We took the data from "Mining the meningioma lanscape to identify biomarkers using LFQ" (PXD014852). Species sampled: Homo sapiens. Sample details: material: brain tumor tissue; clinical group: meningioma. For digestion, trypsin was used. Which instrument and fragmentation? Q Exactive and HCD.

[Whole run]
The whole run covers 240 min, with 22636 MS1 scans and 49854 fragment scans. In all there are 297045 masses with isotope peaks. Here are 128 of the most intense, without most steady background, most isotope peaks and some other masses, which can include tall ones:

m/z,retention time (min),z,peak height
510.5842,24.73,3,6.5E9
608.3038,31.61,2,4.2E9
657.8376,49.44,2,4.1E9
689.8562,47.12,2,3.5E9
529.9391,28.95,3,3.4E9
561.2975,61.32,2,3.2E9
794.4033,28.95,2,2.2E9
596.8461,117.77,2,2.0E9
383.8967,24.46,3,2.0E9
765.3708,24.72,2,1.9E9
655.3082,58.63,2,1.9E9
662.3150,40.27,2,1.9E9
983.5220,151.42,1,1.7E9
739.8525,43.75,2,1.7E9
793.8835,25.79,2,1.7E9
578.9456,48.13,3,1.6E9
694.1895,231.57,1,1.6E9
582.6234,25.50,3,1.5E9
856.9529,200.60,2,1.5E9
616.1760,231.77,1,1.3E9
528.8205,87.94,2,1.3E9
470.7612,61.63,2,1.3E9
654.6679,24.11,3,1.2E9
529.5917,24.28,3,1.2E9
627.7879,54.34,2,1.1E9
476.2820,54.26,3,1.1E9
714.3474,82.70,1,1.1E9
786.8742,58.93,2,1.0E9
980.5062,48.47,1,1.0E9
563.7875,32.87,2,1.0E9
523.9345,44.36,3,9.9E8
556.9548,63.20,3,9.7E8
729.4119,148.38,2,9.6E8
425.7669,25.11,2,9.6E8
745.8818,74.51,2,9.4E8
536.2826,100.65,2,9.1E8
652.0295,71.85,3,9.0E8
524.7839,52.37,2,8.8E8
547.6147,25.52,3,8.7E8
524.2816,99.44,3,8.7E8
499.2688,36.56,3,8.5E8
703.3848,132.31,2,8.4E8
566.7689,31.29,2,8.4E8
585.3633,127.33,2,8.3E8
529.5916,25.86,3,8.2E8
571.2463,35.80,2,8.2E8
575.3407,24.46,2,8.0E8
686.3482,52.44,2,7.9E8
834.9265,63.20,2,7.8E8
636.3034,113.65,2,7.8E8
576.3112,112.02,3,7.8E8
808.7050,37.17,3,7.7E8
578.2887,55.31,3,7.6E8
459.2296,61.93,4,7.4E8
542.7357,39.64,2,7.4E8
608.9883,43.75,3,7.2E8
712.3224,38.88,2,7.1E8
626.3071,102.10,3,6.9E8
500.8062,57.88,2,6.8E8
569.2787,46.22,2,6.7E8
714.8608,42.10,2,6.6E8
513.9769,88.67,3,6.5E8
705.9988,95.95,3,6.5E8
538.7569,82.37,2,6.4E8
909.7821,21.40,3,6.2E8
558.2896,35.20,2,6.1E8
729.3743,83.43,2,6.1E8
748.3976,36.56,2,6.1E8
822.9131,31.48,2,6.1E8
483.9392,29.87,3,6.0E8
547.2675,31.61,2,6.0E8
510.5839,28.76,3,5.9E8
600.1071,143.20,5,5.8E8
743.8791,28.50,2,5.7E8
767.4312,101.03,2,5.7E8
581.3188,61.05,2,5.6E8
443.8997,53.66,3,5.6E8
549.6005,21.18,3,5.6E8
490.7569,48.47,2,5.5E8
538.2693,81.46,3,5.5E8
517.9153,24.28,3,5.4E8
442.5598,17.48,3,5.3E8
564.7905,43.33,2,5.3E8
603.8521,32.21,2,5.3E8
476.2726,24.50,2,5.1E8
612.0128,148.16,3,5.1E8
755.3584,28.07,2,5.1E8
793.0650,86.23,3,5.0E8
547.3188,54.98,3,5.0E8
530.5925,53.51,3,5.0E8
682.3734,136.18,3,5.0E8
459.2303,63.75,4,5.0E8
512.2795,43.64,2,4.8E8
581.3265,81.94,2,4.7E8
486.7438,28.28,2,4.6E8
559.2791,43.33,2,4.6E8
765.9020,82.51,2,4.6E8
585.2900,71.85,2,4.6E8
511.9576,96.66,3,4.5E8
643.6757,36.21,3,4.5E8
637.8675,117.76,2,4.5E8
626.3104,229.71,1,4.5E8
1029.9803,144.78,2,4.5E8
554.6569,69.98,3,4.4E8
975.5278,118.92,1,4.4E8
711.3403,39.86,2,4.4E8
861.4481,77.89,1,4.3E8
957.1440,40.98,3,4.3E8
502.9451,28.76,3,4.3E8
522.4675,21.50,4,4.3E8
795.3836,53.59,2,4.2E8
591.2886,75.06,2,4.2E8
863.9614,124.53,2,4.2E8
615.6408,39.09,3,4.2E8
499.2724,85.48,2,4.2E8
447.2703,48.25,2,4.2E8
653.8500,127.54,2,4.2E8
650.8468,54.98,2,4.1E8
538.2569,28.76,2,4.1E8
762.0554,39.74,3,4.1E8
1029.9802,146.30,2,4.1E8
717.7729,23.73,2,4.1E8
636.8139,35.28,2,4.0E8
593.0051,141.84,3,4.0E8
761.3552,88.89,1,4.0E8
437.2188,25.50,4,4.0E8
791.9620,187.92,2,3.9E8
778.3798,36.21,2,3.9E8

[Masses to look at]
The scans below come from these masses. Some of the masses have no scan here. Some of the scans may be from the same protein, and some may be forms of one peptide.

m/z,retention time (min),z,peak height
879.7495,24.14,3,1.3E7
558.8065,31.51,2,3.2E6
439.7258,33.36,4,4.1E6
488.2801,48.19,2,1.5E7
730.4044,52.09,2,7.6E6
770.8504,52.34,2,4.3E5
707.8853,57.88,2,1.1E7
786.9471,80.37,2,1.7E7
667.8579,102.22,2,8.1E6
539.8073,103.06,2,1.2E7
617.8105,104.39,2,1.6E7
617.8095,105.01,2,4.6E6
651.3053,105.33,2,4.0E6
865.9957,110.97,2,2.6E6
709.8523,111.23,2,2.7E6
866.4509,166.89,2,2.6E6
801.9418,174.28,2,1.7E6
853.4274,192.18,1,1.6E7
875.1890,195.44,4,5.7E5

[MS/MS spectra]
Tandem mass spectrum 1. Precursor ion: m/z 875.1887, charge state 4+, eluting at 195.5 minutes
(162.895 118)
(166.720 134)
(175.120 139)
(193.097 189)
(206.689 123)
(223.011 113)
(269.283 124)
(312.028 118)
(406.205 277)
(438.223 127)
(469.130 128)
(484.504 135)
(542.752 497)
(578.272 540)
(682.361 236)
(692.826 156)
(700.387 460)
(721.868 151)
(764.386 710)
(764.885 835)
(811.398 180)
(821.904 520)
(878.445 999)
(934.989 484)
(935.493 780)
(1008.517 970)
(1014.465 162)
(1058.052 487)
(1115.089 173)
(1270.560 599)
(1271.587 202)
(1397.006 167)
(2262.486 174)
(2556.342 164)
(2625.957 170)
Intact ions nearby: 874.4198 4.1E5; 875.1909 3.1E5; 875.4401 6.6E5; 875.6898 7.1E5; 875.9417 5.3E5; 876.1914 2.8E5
Ion assignments: 175.120 -> y1, 700.387 -> y6, 764.386 -> y14++, 821.904 -> y15++, 878.445 -> y16++, 934.989 -> y17++, 1008.517 -> y18++, 1058.052 -> y19++, 682.361 -> b6, 811.398 -> b7, 1270.560 -> b12, 193.097 -> a1, 764.885 -> y14++ 13C, 935.493 -> y17++ 13C
Proposed peptide: (+57.02)-YPPPAVESDAADIVFLIDSSEGVRPDGFAHIR
Confidence: 35%

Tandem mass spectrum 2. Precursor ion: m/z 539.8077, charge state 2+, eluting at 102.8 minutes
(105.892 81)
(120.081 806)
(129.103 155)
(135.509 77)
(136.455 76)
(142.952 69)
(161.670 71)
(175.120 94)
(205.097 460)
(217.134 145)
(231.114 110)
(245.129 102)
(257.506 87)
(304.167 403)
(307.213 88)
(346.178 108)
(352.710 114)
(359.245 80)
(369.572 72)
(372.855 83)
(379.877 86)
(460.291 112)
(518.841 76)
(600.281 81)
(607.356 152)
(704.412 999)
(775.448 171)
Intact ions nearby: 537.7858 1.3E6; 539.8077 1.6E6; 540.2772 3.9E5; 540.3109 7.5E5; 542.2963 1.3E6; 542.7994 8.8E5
Ion assignments: 175.120 -> y1, 359.245 -> y3, 460.291 -> y4, 607.356 -> y5, 704.412 -> y6, 352.710 -> y6++, 775.448 -> y7, 205.097 -> b2, 304.167 -> b3, 217.134 -> int PF-CO, 245.129 -> int PF, 346.178 -> int PFT, 120.081 -> immonium F
Proposed peptide: FGVAPFTIAR
Confidence: 99%

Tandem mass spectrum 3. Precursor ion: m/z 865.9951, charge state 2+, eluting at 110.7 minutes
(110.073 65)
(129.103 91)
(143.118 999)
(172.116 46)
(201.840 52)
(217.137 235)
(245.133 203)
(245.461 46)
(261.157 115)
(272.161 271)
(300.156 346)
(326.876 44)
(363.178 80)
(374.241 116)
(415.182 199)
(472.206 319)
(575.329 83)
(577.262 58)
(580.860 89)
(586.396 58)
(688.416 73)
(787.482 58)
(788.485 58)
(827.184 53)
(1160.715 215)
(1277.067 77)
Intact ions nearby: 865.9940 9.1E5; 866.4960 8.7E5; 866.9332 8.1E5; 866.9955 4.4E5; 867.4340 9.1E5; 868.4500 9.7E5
Ion assignments: 261.157 -> y3, 374.241 -> y4, 586.396 -> y6, 1160.715 -> y11, 580.860 -> y11++, 300.156 -> b2, 415.182 -> b3, 472.206 -> b4, 129.103 -> y1-H2O, 143.118 -> a1, 272.161 -> a2, 363.178 -> int PQH, 575.329 -> int PQHLV, 688.416 -> int PQHLVL, 110.073 -> immonium H
Proposed peptide: (+57.02)-IEDGVPQHLVLVLGGK
Confidence: 40%

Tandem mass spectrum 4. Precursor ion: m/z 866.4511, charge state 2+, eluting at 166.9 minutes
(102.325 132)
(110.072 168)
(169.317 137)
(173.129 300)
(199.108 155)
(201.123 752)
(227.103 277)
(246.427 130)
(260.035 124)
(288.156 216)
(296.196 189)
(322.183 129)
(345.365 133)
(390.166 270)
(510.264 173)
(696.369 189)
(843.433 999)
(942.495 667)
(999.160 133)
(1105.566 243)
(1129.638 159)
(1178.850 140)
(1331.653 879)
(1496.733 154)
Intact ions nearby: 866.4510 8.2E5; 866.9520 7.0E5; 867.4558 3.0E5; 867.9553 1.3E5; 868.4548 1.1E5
Ion assignments: 322.183 -> y2, 510.264 -> y4, 696.369 -> y6, 843.433 -> y7, 942.495 -> y8, 1105.566 -> y9, 1331.653 -> y11, 201.123 -> b2, 296.196 -> b3-H2O, 173.129 -> a2, 199.108 -> int PE-CO, 227.103 -> int PE, 288.156 -> int SLS, 390.166 -> int PEY
Proposed peptide: ISLSPEYVFSVSTFR
Confidence: 99%

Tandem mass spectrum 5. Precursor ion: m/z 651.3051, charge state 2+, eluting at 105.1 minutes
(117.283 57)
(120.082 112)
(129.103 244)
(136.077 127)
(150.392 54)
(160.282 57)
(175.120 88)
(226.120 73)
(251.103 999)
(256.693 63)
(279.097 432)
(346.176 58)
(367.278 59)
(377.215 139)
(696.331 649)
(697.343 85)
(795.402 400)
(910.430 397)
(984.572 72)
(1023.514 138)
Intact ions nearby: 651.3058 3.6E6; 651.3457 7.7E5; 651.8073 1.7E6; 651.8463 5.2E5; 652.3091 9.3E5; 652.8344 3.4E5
Ion assignments: 175.120 -> y1, 377.215 -> y3, 696.331 -> y6, 795.402 -> y7, 910.430 -> y8, 1023.514 -> y9, 279.097 -> b2, 251.103 -> a2, 120.082 -> immonium F, 136.077 -> immonium Y
Proposed peptide: DYLDVGFDTTR
Confidence: 99%

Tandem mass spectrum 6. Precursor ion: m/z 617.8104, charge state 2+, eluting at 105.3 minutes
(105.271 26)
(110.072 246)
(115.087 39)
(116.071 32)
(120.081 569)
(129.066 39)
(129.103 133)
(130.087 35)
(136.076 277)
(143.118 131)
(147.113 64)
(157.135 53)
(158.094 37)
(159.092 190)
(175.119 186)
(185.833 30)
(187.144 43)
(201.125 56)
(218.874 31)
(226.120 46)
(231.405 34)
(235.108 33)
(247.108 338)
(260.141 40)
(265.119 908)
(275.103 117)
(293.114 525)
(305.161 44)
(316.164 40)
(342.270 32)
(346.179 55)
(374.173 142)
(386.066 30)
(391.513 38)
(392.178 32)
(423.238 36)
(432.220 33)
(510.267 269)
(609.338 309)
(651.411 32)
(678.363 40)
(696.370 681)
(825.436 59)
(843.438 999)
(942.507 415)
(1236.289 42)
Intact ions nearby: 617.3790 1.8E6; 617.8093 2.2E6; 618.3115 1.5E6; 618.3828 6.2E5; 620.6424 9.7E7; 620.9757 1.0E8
Against scan 4, this peptide measures about 497.28 Da lighter. Shared peaks include scan 4's y4, y6, y7 and y8.
Ion assignments: 175.119 -> y1, 423.238 -> y3, 510.267 -> y4, 609.338 -> y5, 696.370 -> y6, 843.438 -> y7, 942.507 -> y8, 293.114 -> b2, 158.094 -> y1-NH3, 305.161 -> y2-NH3, 678.363 -> y6-H2O, 275.103 -> b2-H2O, 374.173 -> b3-H2O, 265.119 -> a2, 235.108 -> int FS, 120.081 -> immonium F, 136.076 -> immonium Y
Proposed peptide: EYVFSVSTFR
Confidence: 99%

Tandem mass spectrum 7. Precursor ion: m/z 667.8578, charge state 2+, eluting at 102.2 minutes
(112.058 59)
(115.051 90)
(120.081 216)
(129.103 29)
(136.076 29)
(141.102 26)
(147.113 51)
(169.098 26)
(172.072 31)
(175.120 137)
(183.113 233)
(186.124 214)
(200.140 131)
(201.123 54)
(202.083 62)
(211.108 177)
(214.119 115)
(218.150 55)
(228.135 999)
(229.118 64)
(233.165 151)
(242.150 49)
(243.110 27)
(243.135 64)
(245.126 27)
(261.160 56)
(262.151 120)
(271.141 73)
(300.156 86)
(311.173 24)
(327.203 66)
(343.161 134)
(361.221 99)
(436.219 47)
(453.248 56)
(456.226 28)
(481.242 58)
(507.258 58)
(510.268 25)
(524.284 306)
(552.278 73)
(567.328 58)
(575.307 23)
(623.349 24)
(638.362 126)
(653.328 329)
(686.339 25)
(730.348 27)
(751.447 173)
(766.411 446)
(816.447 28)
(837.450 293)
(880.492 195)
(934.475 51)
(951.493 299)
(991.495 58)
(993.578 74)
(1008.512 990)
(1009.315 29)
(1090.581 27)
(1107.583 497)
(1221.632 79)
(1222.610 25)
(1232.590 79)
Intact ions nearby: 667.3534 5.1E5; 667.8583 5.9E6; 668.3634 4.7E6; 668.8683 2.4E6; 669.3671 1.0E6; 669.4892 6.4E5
Ion assignments: 175.120 -> y1, 262.151 -> y2, 361.221 -> y3, 524.284 -> y4, 653.328 -> y5, 766.411 -> y6, 837.450 -> y7, 951.493 -> y8, 1008.512 -> y9, 1107.583 -> y10, 1221.632 -> y11, 228.135 -> b2, 327.203 -> b3, 245.126 -> y2-NH3, 507.258 -> y4-NH3, 934.475 -> y8-NH3, 991.495 -> y9-NH3, 211.108 -> b2-NH3, 481.242 -> b5-NH3, 552.278 -> b6-NH3, 200.140 -> a2, 172.072 -> int GN, 186.124 -> int NV-CO, 214.119 -> int NV, 243.110 -> int GNA, 243.135 -> int LE, 271.141 -> int NVG, 136.076 -> immonium Y
Proposed peptide: INVGNALEYVSR
Confidence: 99%

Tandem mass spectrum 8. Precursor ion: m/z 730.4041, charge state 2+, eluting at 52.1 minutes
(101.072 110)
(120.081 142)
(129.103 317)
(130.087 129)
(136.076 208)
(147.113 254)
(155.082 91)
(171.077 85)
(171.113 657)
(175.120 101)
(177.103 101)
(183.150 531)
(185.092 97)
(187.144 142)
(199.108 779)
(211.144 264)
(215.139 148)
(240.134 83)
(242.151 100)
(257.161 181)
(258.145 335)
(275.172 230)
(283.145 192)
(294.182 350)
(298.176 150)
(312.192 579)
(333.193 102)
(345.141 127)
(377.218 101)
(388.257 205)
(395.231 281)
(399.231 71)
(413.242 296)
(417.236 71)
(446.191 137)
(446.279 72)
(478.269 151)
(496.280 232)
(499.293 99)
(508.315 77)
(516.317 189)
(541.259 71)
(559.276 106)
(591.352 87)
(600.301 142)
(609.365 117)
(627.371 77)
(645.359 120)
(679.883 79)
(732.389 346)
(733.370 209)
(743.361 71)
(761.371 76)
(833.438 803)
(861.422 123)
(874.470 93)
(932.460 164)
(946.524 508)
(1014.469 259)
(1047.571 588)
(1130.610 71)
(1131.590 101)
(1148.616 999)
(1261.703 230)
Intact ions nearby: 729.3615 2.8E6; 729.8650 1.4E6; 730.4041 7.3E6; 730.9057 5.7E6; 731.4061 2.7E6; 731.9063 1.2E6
Ion assignments: 147.113 -> y1, 275.172 -> y2, 388.257 -> y3, 516.317 -> y4, 645.359 -> y5, 732.389 -> y6, 833.438 -> y7, 946.524 -> y8, 1047.571 -> y9, 1148.616 -> y10, 1261.703 -> y11, 679.883 -> y12++, 199.108 -> b2, 312.192 -> b3, 413.242 -> b4, 627.371 -> b6, 129.103 -> y1-H2O, 130.087 -> y1-NH3, 257.161 -> y2-H2O, 258.145 -> y2-NH3, 499.293 -> y4-NH3, 1130.610 -> y10-H2O, 1131.590 -> y10-NH3, 294.182 -> b3-H2O, 395.231 -> b4-H2O, 496.280 -> b5-H2O, 609.365 -> b6-H2O, 171.113 -> a2, 183.150 -> int PI-CO, 187.144 -> int IT-CO, 211.144 -> int PI, 215.139 -> int IT, 242.151 -> int QI, 345.141 -> int SEQ, 417.236 -> int TTLT, 446.191 -> int TSEQ, 101.072 -> immonium Q
Proposed peptide: TPITTLTSEQIQK
Confidence: 99%

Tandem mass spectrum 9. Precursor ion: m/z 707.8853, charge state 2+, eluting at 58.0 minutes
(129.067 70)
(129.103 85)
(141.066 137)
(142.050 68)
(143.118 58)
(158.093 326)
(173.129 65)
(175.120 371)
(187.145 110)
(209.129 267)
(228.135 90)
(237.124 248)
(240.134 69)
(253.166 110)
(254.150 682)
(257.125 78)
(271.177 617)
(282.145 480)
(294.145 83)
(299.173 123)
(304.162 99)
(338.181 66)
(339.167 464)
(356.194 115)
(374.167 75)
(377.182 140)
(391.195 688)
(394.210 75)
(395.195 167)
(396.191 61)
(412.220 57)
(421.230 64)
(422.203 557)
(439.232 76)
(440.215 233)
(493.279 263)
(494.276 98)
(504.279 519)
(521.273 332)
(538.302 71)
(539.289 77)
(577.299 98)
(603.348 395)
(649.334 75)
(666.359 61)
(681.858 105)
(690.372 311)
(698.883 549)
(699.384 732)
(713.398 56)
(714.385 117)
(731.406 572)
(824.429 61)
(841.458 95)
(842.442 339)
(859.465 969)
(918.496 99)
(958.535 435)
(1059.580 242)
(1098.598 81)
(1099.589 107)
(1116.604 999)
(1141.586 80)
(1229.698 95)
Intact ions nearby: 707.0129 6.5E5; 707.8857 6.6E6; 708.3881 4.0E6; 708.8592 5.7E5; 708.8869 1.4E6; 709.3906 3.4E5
Ion assignments: 175.120 -> y1, 304.162 -> y2, 391.195 -> y3, 504.279 -> y4, 603.348 -> y5, 731.406 -> y6, 859.465 -> y7, 958.535 -> y8, 1059.580 -> y9, 1116.604 -> y10, 1229.698 -> y11, 299.173 -> b2, 356.194 -> b3, 374.167 -> y3-NH3, 713.398 -> y6-H2O, 714.385 -> y6-NH3, 841.458 -> y7-H2O, 842.442 -> y7-NH3, 421.230 -> y7-H2O++, 1098.598 -> y10-H2O, 282.145 -> b2-NH3, 338.181 -> b3-H2O, 339.167 -> b3-NH3, 439.232 -> b4-H2O, 440.215 -> b4-NH3, 538.302 -> b5-H2O, 539.289 -> b5-NH3, 666.359 -> b6-H2O, 158.093 -> a1, 271.177 -> a2, 698.883 -> prec-H2O++, 228.135 -> int VQ, 257.125 -> int QQ, 699.384 -> prec-H2O++ 13C
Proposed peptide: (+57.02)-QLGTVQQVISER
Confidence: 35%

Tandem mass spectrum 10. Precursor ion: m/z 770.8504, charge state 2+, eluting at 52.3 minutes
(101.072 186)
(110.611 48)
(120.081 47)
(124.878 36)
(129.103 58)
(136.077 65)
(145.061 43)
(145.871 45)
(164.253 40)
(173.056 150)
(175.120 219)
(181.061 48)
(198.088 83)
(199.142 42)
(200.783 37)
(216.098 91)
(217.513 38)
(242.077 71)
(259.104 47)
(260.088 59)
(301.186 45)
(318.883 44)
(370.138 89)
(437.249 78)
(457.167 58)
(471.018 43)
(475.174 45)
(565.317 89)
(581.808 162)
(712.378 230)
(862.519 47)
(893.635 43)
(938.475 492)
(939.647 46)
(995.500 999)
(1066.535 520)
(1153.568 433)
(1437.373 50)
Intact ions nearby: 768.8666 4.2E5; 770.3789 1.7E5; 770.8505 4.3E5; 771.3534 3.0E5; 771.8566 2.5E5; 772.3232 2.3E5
Ion assignments: 175.120 -> y1, 437.249 -> y3, 712.378 -> y5, 938.475 -> y7, 995.500 -> y8, 1066.535 -> y9, 1153.568 -> y10, 173.056 -> b2, 260.088 -> b3, 242.077 -> b3-H2O, 370.138 -> b4-H2O, 457.167 -> b5-H2O, 145.061 -> a2, 198.088 -> int SQ-H2O, 216.098 -> int SQ, 101.072 -> immonium Q, 120.081 -> immonium F, 136.077 -> immonium Y
Proposed peptide: DGSQSAGPEFQYVR
Confidence: 90%

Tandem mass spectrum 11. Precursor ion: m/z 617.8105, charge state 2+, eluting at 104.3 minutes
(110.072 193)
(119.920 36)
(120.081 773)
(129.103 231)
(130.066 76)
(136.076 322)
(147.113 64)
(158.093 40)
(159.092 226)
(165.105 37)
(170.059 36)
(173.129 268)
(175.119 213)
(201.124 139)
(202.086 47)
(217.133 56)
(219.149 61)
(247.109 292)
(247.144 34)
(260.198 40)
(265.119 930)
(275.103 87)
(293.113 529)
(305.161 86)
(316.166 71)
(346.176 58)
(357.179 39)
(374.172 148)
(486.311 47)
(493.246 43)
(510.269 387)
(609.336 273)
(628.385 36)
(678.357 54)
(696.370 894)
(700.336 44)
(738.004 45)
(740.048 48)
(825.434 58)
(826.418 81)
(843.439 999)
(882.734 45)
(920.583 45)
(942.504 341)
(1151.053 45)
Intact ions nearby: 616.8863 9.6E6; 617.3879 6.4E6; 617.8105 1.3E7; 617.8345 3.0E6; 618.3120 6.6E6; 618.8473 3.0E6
The same precursor as scan 6. Recurring here: that scan's b2, y1, y4, y5, y6, y7 and y8.
Ion assignments: 175.119 -> y1, 510.269 -> y4, 609.336 -> y5, 696.370 -> y6, 843.439 -> y7, 942.504 -> y8, 293.113 -> b2, 158.093 -> y1-NH3, 305.161 -> y2-NH3, 493.246 -> y4-NH3, 678.357 -> y6-H2O, 825.434 -> y7-H2O, 826.418 -> y7-NH3, 275.103 -> b2-H2O, 374.172 -> b3-H2O, 265.119 -> a2, 219.149 -> int VF-CO, 247.144 -> int VF, 120.081 -> immonium F, 136.076 -> immonium Y
Proposed peptide: EYVFSVSTFR
Confidence: 99%

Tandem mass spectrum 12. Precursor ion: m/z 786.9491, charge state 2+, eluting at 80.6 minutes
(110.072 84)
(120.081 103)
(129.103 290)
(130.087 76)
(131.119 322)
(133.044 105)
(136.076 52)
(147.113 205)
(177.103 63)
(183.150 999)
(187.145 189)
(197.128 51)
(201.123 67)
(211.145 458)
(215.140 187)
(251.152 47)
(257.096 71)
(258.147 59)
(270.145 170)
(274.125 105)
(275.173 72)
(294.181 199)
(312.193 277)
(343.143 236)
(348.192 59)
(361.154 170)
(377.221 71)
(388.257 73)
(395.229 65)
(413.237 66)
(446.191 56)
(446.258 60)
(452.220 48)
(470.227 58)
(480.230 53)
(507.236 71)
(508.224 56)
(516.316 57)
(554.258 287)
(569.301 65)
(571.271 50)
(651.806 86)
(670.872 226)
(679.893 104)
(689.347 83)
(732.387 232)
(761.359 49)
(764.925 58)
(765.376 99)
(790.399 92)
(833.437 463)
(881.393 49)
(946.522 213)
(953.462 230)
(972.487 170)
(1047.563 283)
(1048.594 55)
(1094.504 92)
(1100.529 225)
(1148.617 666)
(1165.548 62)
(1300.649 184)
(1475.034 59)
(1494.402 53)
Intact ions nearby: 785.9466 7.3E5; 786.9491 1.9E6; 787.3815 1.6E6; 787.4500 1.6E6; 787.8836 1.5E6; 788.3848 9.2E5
Against scan 8, the neutral mass is about 113.09 Da heavier. Recurring here: scan 8's y2, y3, y4, y6, y7, y8, y9 and y10. Moved by the same mass: scan 8's b2 to 312.193 (b3 here).
Ion assignments: 147.113 -> y1, 275.173 -> y2, 388.257 -> y3, 516.316 -> y4, 732.387 -> y6, 833.437 -> y7, 946.522 -> y8, 1047.563 -> y9, 1148.617 -> y10, 215.140 -> b2, 312.193 -> b3, 129.103 -> y1-H2O, 130.087 -> y1-NH3, 258.147 -> y2-NH3, 670.872 -> y12-H2O++, 197.128 -> b2-H2O, 294.181 -> b3-H2O, 187.145 -> a2, 446.191 -> int TSEQ
Proposed peptide: LTPITTLTSEQIQK
Confidence: 99%

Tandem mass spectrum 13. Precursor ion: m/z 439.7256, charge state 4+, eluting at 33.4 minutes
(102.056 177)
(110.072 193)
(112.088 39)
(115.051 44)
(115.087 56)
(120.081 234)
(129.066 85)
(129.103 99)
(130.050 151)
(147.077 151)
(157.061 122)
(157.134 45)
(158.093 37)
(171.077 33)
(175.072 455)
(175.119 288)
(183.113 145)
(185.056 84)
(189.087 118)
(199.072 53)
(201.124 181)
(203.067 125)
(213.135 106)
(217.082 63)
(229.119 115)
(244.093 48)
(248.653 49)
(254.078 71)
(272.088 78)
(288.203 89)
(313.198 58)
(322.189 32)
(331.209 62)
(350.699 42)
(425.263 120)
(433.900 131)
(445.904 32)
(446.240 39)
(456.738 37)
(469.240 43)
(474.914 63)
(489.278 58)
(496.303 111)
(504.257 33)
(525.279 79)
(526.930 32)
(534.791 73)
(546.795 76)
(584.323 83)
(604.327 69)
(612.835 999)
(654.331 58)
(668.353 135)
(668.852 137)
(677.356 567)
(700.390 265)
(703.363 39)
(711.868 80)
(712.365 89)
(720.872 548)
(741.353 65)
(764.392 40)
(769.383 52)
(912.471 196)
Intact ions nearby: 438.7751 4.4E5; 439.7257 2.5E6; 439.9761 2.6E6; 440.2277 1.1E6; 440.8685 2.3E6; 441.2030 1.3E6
Ion assignments: 175.119 -> y1, 288.203 -> y2, 425.263 -> y3, 213.135 -> y3++, 496.303 -> y4, 248.653 -> y4++, 322.189 -> y5++, 700.390 -> y6, 350.699 -> y6++, 912.471 -> y8, 456.738 -> y8++, 534.791 -> y9++, 584.323 -> y10++, 612.835 -> y11++, 677.356 -> y12++, 720.872 -> y13++, 764.392 -> y14++, 229.119 -> b2, 158.093 -> y1-NH3, 604.327 -> y11-NH3++, 668.353 -> y12-H2O++, 711.868 -> y13-H2O++, 712.365 -> y13-NH3++, 201.124 -> a2, 147.077 -> int SS-CO, 157.061 -> int SS-H2O, 175.072 -> int SS, 185.056 -> int DS-H2O, 189.087 -> int SE-CO, 199.072 -> int SE-H2O, 203.067 -> int DS, 217.082 -> int SE, 313.198 -> int GVR, 102.056 -> immonium E, 110.072 -> immonium H, 112.088 -> immonium R-NH3, 120.081 -> immonium F, 668.852 -> y12-H2O++ 13C
Proposed peptide: IDSSEGVRPDGFAHIR
Confidence: 99%

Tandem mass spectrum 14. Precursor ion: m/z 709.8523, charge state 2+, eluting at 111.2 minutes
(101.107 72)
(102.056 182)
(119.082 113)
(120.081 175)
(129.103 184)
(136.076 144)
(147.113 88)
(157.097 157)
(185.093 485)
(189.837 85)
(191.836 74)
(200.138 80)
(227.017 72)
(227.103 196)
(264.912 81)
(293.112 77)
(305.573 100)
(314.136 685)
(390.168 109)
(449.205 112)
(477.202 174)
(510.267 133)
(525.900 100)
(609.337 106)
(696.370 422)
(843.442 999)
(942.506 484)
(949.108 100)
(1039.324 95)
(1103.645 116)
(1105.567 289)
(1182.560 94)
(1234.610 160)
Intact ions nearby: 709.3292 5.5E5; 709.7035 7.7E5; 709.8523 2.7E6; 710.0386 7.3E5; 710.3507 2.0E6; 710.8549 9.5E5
Against scan 11, this peptide measures about 184.08 Da heavier. Shared peaks include scan 11's y4, y5, y6, y7 and y8. Moved by the same mass: scan 11's b2 to 477.202 (b4 here).
Ion assignments: 510.267 -> y4, 609.337 -> y5, 696.370 -> y6, 843.442 -> y7, 942.506 -> y8, 1105.567 -> y9, 1234.610 -> y10, 185.093 -> b2, 314.136 -> b3, 477.202 -> b4, 157.097 -> a2, 449.205 -> a4, 227.103 -> int PE, 293.112 -> int EY, 390.168 -> int PEY, 102.056 -> immonium E, 120.081 -> immonium F, 136.076 -> immonium Y
Proposed peptide: SPEYVFSVSTFR
Confidence: 99%

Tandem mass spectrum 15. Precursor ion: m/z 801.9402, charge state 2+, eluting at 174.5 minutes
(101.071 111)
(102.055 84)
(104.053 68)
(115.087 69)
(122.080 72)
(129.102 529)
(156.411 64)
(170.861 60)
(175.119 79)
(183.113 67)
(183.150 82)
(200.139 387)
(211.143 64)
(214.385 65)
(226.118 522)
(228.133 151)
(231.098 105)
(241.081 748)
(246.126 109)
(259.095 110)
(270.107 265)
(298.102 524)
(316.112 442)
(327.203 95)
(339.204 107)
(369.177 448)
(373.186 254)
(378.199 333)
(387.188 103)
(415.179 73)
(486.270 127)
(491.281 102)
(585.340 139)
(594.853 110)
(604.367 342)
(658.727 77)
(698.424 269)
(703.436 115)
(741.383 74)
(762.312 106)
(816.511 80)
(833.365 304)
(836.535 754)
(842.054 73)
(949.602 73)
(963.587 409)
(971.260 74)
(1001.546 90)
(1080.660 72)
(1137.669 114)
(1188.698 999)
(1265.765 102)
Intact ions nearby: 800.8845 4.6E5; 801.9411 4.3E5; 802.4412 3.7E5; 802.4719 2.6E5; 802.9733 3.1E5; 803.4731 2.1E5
Ion assignments: 378.199 -> y4, 491.281 -> y5, 604.367 -> y6, 703.436 -> y7, 816.511 -> y8, 963.587 -> y9, 1188.698 -> y11, 594.853 -> y11++, 259.095 -> b2, 316.112 -> b3, 415.179 -> b4, 129.102 -> y1-H2O, 241.081 -> b2-H2O, 298.102 -> b3-H2O, 102.055 -> a1, 231.098 -> a2, 387.188 -> a4, 226.118 -> int PQ, 373.186 -> int PQF, 486.270 -> int PQFL, 585.340 -> int PQFLV, 698.424 -> int PQFLVL, 101.071 -> immonium Q
Proposed peptide: EEGVPQFLVLISSGK
Confidence: 99%

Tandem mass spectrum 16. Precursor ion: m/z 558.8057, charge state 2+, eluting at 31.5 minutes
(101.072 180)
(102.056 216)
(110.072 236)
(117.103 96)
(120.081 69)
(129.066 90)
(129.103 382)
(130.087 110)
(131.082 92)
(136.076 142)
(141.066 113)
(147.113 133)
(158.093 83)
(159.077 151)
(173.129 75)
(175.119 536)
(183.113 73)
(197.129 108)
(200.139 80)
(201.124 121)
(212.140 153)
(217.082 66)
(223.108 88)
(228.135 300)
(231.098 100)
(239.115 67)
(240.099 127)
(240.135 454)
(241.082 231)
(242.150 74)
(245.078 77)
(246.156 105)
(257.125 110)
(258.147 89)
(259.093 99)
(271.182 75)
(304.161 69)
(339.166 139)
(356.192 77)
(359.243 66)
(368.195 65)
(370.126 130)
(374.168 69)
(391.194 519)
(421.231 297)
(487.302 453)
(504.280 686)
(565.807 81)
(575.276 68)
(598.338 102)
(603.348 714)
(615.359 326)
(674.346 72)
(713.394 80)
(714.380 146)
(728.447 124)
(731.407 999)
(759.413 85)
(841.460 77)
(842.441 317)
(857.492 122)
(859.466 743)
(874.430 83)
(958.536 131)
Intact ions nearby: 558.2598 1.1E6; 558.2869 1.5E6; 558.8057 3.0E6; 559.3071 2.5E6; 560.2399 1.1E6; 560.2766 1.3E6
Ion assignments: 175.119 -> y1, 304.161 -> y2, 391.194 -> y3, 504.280 -> y4, 603.348 -> y5, 731.407 -> y6, 859.466 -> y7, 958.536 -> y8, 159.077 -> b2, 258.147 -> b3, 158.093 -> y1-NH3, 374.168 -> y3-NH3, 713.394 -> y6-H2O, 714.380 -> y6-NH3, 841.460 -> y7-H2O, 842.441 -> y7-NH3, 421.231 -> y7-H2O++, 141.066 -> b2-H2O, 240.135 -> b3-H2O, 368.195 -> b4-H2O, 131.082 -> a2, 173.129 -> int TV-CO, 183.113 -> int TV-H2O, 200.139 -> int VQ-CO, 201.124 -> int TV, 217.082 -> int SE, 228.135 -> int VQ, 257.125 -> int QQ, 356.192 -> int VQQ, 101.072 -> immonium Q, 102.056 -> immonium E
Proposed peptide: GTVQQVISER
Confidence: 99%

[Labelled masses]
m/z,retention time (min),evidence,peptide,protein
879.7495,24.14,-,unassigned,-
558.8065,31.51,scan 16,GTVQQVISER,COL6A3
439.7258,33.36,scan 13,IDSSEGVRPDGFAHIR,COL6A3
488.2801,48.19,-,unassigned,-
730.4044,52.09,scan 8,TPITTLTSEQIQK,COL6A3
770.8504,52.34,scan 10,DGSQSAGPEFQYVR,COL6A3
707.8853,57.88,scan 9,(+57.02)-QLGTVQQVISER (only a guess),"COL6A3, if the peptide is right"
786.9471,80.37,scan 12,LTPITTLTSEQIQK,COL6A3
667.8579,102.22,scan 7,INVGNALEYVSR,COL6A3
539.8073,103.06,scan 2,FGVAPFTIAR,COL6A3
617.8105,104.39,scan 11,EYVFSVSTFR,COL6A3
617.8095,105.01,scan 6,EYVFSVSTFR,COL6A3
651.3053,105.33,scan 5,DYLDVGFDTTR,COL6A3
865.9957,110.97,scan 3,(+57.02)-IEDGVPQHLVLVLGGK (only a guess),"COL6A3, if the peptide is right"
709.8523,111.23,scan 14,SPEYVFSVSTFR,COL6A3
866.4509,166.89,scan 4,ISLSPEYVFSVSTFR,COL6A3
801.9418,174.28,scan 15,EEGVPQFLVLISSGK,COL6A3
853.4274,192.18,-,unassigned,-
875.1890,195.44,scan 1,(+57.02)-YPPPAVESDAADIVFLIDSSEGVRPDGFAHIR (only a guess),"COL6A3, if the peptide is right"

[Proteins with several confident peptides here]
- Scans 2, 4, 5, 6, 7, 8, 10, 11, 12, 13, 14, 15 and 16: 12 peptides of Collagen alpha-3(VI) chain (COL6A3, P12111). These scans cover residues 1195-1204, 1239-1252, 1260-1270, 1310-1321, 1333-1347, 1362-1371, 1381-1395, 1405-1418 and 1441-1456 of its 3177 residues. Scans 1, 3 and 9 may belong here too.